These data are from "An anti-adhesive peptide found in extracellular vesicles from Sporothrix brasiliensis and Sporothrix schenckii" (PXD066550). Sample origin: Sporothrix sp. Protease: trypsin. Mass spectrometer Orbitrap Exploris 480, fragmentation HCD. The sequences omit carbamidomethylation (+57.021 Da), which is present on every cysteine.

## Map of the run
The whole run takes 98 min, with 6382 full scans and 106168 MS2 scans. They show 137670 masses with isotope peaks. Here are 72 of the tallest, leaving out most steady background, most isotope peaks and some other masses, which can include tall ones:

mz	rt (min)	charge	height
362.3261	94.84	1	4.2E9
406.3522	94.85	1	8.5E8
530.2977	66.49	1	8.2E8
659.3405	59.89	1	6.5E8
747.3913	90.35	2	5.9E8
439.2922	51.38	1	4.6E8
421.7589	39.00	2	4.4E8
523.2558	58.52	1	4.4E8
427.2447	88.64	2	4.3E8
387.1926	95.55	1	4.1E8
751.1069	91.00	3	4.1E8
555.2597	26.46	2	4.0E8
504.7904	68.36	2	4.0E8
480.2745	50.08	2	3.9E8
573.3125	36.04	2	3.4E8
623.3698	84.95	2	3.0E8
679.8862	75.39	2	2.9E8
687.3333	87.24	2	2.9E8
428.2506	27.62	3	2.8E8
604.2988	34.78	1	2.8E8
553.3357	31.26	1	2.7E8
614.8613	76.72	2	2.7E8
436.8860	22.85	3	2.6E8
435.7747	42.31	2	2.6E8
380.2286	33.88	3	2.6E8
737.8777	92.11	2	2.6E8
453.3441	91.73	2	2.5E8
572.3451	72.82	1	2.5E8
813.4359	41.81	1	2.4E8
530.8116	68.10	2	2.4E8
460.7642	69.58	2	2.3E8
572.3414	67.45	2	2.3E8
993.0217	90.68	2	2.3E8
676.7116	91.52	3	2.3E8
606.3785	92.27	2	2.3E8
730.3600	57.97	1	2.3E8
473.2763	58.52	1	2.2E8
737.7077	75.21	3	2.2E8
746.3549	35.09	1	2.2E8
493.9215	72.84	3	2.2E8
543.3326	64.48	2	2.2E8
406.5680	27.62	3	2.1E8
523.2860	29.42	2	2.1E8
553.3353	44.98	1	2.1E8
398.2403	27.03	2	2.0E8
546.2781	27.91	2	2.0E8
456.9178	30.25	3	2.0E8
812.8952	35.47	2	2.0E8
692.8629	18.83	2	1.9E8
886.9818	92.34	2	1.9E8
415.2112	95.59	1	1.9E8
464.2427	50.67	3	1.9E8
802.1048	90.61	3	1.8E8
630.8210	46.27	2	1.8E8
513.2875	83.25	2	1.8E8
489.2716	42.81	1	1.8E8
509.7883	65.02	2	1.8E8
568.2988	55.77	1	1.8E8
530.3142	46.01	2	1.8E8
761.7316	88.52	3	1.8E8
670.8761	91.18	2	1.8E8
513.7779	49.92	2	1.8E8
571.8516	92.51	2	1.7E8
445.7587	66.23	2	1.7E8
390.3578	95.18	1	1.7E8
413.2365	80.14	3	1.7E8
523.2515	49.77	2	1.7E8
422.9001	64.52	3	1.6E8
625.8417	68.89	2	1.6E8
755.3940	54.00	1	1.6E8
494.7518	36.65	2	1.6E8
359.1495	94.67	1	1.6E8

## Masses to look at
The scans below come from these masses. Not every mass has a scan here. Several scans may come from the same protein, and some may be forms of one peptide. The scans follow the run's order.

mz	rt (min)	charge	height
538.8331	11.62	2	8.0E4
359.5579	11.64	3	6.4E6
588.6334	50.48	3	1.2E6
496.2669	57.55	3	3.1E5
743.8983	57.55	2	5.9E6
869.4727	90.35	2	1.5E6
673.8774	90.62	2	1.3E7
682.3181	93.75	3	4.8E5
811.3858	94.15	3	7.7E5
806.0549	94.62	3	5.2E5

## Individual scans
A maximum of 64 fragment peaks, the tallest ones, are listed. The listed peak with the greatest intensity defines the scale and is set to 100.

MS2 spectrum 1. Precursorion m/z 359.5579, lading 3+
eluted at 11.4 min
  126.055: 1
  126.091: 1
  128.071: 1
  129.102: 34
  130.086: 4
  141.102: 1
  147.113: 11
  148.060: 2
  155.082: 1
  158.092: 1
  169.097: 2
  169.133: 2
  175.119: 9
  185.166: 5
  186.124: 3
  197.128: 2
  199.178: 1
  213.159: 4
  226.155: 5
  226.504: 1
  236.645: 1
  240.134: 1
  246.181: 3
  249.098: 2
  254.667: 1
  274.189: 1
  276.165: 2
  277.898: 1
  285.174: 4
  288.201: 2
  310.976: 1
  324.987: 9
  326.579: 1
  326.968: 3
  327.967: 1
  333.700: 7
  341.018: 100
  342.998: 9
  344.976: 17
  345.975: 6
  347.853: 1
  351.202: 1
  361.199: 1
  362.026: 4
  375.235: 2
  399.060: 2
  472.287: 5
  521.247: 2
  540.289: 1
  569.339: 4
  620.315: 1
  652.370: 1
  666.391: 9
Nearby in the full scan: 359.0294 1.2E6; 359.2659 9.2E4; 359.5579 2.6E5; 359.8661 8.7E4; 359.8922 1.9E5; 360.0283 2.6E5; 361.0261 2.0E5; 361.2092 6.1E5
Fragment matches:
| m/z | ion |
|---|---|
| 158.092 | y1-NH3+ |
| 169.097 | b2-NH3+ |
| 175.119 | y1+ |
| 186.124 | b2+ |
| 236.645 | y4++ |
| 254.667 | b5++ |
| 276.165 | y2+ |
| 285.174 | y5++ |
| 333.700 | y6++ |
| 375.235 | y3+ |
| 472.287 | y4+ |
| 569.339 | y5+ |
| 666.391 | y6+ |
Proposed peptide: GKPKPPPVTR 99%

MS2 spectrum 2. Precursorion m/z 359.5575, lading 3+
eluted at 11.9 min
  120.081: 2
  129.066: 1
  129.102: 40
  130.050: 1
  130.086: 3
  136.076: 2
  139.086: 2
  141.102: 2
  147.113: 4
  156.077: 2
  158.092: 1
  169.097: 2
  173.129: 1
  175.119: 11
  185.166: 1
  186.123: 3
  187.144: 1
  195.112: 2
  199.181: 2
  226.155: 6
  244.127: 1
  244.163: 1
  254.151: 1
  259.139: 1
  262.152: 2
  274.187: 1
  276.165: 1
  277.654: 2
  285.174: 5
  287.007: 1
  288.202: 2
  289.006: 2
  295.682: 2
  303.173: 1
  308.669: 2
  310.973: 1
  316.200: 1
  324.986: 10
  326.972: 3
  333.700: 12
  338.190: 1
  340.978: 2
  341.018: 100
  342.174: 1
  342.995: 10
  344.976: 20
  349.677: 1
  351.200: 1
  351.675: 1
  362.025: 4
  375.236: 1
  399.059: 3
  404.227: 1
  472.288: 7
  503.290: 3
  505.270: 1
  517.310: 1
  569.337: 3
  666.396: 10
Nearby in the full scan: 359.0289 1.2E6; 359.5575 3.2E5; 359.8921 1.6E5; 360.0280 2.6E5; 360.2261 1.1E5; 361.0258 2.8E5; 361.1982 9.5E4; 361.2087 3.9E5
Same precursor as scan 1. The peaks in common include that scan's y1+, y2+, y3+, y4+, y5+, y5++, y6+ and y6++.
Fragment matches:
| m/z | ion |
|---|---|
| 158.092 | y1-NH3+ |
| 169.097 | b2-NH3+ |
| 175.119 | y1+ |
| 186.123 | b2+ |
| 259.139 | y2-NH3+ |
| 276.165 | y2+ |
| 285.174 | y5++ |
| 333.700 | y6++ |
| 375.236 | y3+ |
| 472.288 | y4+ |
| 569.337 | y5+ |
| 666.396 | y6+ |
Proposed peptide: GKPKPPPVTR 99%

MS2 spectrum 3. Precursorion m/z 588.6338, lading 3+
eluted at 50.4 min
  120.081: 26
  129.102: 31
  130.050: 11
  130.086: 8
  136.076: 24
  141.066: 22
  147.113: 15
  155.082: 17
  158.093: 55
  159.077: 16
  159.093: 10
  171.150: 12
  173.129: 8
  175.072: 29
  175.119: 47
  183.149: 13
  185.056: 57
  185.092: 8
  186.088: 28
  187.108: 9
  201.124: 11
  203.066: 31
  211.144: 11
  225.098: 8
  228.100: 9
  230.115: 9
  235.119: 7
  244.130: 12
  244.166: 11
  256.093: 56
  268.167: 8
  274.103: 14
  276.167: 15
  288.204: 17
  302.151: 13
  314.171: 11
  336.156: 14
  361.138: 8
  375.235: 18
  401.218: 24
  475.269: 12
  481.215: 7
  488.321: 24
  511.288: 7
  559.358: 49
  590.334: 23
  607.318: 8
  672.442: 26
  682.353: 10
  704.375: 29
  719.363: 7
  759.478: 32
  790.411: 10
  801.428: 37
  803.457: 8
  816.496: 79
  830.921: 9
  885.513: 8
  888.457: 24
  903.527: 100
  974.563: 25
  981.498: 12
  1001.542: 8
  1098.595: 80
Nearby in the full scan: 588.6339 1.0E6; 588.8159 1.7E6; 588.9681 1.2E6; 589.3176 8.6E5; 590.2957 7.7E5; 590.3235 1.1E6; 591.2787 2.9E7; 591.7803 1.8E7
Fragment matches:
| m/z | ion |
|---|---|
| 120.081 | imm. F |
| 158.093 | a2+ |
| 175.119 | y1+ |
| 186.088 | b2+ |
| 230.115 | internal AAS |
| 401.218 | y7++ |
| 607.318 | y5+ |
| 704.375 | y6+ |
| 801.428 | y7+ |
| 888.457 | y8+ |
| 1001.542 | y9+ |
| 1098.595 | y10+ |
Proposed peptide: NANAASHPLSPPTSPFR 99%

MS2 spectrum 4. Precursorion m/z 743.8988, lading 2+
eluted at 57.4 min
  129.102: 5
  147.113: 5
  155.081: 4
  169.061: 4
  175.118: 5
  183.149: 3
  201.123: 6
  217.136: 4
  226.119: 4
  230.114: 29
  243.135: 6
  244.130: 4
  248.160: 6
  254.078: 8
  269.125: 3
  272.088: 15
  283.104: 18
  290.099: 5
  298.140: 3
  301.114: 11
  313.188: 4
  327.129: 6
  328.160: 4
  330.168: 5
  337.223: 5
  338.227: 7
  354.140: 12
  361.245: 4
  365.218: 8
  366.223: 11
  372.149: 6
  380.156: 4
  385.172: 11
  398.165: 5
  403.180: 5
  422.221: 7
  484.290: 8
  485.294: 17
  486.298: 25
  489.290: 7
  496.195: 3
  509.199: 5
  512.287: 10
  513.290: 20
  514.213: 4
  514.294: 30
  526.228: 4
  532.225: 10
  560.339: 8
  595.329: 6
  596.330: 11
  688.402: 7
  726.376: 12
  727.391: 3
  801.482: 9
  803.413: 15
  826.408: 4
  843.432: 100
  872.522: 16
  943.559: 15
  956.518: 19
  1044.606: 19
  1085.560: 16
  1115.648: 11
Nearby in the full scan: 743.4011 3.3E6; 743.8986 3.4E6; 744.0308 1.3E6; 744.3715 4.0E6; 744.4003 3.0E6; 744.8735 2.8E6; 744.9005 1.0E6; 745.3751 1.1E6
Fragment matches:
| m/z | ion |
|---|---|
| 129.102 | y1-H2O+ |
| 147.113 | y1+ |
| 169.061 | b2-H2O+ |
| 226.119 | internal AAT-H2O |
| 244.130 | internal AAT |
| 248.160 | y2+ |
| 283.104 | b3-H2O+ |
| 301.114 | b3+ |
| 313.188 | internal ALQ |
| 328.160 | internal QAQ |
| 354.140 | b4-H2O+ |
| 361.245 | y3+ |
| 372.149 | b4+ |
| 514.294 | y10-NH3++ |
| 526.228 | b6-H2O+ |
| 560.339 | y5+ |
| 688.402 | y6+ |
| 801.482 | y7+ |
| 872.522 | y8+ |
| 943.559 | y9+ |
| 1044.606 | y10+ |
| 1115.648 | y11+ |
Proposed peptide: EGNAATAALQAQITK 99%

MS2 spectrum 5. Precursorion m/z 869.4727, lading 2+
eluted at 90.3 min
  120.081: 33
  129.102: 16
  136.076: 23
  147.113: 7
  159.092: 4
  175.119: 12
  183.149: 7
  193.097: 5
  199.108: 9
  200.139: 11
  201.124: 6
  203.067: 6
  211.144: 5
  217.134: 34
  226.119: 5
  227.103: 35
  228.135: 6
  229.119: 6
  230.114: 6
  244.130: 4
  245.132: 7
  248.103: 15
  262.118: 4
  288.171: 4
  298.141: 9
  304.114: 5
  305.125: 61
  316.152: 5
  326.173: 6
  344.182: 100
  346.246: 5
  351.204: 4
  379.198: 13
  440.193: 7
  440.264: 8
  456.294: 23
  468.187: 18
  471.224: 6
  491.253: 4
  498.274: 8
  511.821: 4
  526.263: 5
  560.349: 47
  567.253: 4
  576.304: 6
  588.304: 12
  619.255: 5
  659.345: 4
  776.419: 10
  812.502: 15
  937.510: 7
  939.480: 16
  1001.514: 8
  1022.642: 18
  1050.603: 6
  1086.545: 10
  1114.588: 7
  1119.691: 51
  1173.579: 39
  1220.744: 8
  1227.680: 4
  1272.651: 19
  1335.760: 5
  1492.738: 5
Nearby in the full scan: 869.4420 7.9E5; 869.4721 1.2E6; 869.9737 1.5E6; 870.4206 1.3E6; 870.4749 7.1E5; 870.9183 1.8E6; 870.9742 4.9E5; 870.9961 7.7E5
Fragment matches:
| m/z | ion |
|---|---|
| 175.119 | y1+ |
| 203.067 | b2+ |
| 298.141 | b3-H2O+ |
| 304.114 | internal SDT |
| 316.152 | b3+ |
| 456.294 | y4+ |
| 511.821 | y10++ |
| 560.349 | y11++ |
| 619.255 | b6+ |
| 812.502 | y8+ |
| 1022.642 | y10+ |
| 1119.691 | y11+ |
| 1220.744 | y12+ |
| 1335.760 | y13+ |
Proposed peptide: DSLSDTPPIGSLVPLAR 99%

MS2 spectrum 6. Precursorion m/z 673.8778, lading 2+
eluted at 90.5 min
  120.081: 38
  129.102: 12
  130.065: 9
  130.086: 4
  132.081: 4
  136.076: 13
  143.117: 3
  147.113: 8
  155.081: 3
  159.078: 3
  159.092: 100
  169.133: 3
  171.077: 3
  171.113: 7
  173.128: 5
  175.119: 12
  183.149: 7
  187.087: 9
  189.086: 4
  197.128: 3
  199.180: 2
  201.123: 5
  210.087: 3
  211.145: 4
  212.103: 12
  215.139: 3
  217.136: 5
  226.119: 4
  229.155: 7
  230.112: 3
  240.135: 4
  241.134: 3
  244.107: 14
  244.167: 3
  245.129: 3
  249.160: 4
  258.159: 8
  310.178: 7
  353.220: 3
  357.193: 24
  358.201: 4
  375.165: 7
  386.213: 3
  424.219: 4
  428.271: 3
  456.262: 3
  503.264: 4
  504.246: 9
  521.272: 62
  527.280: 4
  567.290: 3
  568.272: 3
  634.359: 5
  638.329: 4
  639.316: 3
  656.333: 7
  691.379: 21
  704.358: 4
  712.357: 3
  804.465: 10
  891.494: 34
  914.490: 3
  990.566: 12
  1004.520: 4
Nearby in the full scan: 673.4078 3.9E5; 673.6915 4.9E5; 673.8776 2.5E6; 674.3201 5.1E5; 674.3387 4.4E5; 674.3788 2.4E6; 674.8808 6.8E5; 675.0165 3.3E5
Fragment matches:
| m/z | ion |
|---|---|
| 129.102 | y1-H2O+ |
| 130.086 | y1-NH3+ |
| 136.076 | imm. Y |
| 143.117 | a2+ |
| 147.113 | y1+ |
| 159.092 | imm. W |
| 171.113 | b2+ |
| 173.128 | internal SI-CO |
| 183.149 | internal LP-CO |
| 201.123 | internal SI |
| 211.145 | internal LP |
| 212.103 | internal PN |
| 244.107 | internal GW |
| 310.178 | y2+ |
| 357.193 | b3+ |
| 375.165 | internal PNY |
| 424.219 | y3+ |
| 456.262 | b4+ |
| 503.264 | y4-H2O+ |
| 504.246 | y4-NH3+ |
| 521.272 | y4+ |
| 634.359 | y5+ |
| 691.379 | y6+ |
| 804.465 | y7+ |
| 891.494 | y8+ |
| 990.566 | y9+ |
Proposed peptide: LGWVSIGLPNYK 99%

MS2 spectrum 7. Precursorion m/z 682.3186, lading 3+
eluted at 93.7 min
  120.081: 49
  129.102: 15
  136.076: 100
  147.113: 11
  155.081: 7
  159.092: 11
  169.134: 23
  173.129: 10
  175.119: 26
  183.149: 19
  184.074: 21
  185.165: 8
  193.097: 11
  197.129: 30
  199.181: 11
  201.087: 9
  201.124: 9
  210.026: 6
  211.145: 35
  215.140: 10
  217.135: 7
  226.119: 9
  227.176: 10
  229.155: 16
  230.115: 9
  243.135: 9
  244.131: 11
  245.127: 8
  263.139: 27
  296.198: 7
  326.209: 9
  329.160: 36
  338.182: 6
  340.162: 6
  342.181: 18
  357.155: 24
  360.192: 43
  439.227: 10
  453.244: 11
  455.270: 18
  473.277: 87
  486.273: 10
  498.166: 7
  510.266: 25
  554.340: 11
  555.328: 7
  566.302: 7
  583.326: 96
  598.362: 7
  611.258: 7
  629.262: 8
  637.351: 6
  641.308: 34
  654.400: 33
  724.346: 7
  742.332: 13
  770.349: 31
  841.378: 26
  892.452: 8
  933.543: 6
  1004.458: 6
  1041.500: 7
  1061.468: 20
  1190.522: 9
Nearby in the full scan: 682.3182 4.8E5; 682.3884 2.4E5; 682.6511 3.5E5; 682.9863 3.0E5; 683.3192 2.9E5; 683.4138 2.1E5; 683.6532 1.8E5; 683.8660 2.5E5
Fragment matches:
| m/z | ion |
|---|---|
| 136.076 | imm. Y |
| 175.119 | y1+ |
| 338.182 | y2+ |
| 439.227 | y3+ |
| 498.166 | b5-H2O+ |
| 510.266 | y4+ |
| 611.258 | b6-H2O+ |
| 629.262 | b6+ |
| 641.308 | y5+ |
| 724.346 | b7-H2O+ |
| 742.332 | b7+ |
| 770.349 | y6+ |
| 841.378 | y7+ |
| 1004.458 | y8+ |
| 1041.500 | b10+ |
| 1061.468 | y9+ |
| 1190.522 | y10+ |
Proposed peptide: MGPDDILLEGYAEMATYR 99%

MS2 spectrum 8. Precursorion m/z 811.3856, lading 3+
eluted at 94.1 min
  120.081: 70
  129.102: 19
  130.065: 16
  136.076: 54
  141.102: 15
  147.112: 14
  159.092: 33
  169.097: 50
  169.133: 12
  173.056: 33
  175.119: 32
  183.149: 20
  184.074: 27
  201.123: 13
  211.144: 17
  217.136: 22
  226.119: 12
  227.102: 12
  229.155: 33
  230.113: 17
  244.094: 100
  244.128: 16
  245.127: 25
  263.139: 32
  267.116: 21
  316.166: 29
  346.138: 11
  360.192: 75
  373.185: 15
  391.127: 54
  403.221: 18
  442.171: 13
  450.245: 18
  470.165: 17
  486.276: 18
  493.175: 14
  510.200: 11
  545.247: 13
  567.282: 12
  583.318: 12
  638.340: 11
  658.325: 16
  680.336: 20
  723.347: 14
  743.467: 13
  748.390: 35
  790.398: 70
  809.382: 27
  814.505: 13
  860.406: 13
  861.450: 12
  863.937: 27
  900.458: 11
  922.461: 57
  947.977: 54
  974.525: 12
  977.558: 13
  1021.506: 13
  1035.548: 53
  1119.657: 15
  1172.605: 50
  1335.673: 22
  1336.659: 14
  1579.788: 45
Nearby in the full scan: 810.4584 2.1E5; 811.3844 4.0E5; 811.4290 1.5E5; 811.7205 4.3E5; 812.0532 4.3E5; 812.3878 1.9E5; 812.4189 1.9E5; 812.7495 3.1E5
Fragment matches:
| m/z | ion |
|---|---|
| 120.081 | imm. F |
| 136.076 | imm. Y |
| 141.102 | internal PA-CO |
| 169.097 | internal PA |
| 173.056 | b2+ |
| 175.119 | y1+ |
| 217.136 | internal FP-CO |
| 244.094 | b3+ |
| 245.127 | internal FP |
| 316.166 | internal FPA |
| 391.127 | b4+ |
| 450.245 | y4+ |
| 545.247 | internal PFYH |
| 680.336 | y6+ |
| 723.347 | internal PAFPFY |
| 790.398 | y13++ |
| 809.382 | y7+ |
| 863.937 | y14++ |
| 922.461 | y8+ |
| 947.977 | y16++ |
| 1021.506 | y17++ |
| 1035.548 | y9+ |
| 1172.605 | y10+ |
| 1335.673 | y11+ |
| 1579.788 | y13+ |
Proposed peptide: DGAM(ox)FPAFPFYHLIETEGFAR 99%

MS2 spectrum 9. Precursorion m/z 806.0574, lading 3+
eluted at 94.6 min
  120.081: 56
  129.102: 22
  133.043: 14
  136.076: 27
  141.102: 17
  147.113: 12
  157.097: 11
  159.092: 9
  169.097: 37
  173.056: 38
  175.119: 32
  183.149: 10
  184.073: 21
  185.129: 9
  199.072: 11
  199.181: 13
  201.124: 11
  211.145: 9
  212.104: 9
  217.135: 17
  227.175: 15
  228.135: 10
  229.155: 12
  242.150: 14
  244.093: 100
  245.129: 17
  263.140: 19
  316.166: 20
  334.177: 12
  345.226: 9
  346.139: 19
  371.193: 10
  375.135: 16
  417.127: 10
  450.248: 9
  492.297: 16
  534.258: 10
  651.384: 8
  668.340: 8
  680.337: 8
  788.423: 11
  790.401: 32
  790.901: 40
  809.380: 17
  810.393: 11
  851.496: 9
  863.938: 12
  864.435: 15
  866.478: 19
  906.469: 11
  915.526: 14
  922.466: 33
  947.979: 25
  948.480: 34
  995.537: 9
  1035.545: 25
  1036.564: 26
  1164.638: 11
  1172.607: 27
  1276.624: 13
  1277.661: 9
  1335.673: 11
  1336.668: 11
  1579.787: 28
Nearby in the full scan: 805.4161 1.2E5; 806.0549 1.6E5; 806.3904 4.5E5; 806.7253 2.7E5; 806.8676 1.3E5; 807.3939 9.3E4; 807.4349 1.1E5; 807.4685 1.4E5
Against scan 8, the neutral mass is about 15.98 Da lighter. Recurring here: scan 8's y8+, y9+, y10+, y11+, y13+, y13++, y14++ and y16++. Shifted by that mass: that scan's b4+ to 375.135.
Fragment matches:
| m/z | ion |
|---|---|
| 120.081 | imm. F |
| 136.076 | imm. Y |
| 141.102 | internal PA-CO |
| 169.097 | internal PA |
| 173.056 | b2+ |
| 175.119 | y1+ |
| 199.181 | internal LI-CO |
| 217.135 | internal FP-CO |
| 227.175 | internal LI |
| 244.093 | b3+ |
| 245.129 | internal FP |
| 316.166 | internal FPA |
| 375.135 | b4+ |
| 450.248 | y4+ |
| 668.340 | y11++ |
| 680.337 | y6+ |
| 790.401 | y13++ |
| 790.901 | y13++ M+1 |
| 809.380 | y7+ |
| 863.938 | y14++ |
| 864.435 | y14++ M+1 |
| 922.466 | y8+ |
| 947.979 | y16++ |
| 948.480 | y16++ M+1 |
| 1035.545 | y9+ |
| 1172.607 | y10+ |
| 1335.673 | y11+ |
| 1336.668 | y11+ M+1 |
| 1579.787 | y13+ |
Proposed peptide: DGAMFPAFPFYHLIETEGFAR 99%

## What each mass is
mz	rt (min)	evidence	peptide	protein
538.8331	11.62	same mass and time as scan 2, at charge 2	GKPKPPPVTR	MNN9
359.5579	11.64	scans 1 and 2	GKPKPPPVTR	MNN9
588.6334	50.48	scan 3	NANAASHPLSPPTSPFR	MNN9
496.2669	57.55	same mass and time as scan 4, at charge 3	EGNAATAALQAQITK	MNN9
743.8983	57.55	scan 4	EGNAATAALQAQITK	MNN9
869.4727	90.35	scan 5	DSLSDTPPIGSLVPLAR	NAT10
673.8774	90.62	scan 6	LGWVSIGLPNYK	MNN9
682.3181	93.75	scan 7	MGPDDILLEGYAEMATYR	MNN9
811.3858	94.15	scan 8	DGAM(ox)FPAFPFYHLIETEGFAR	MNN9
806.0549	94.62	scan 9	DGAMFPAFPFYHLIETEGFAR	MNN9

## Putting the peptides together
- Scans 1, 2, 3, 4, 6, 7, 8 and 9: 6 peptides of Golgi mannosyltransferase complex subunit (MNN9, A0ABP0C7B6, Sporothrix eucalyptigena). These scans cover residues 46-62, 68-77, 134-148, 278-295, 331-351 and 356-367 of its 373 residues.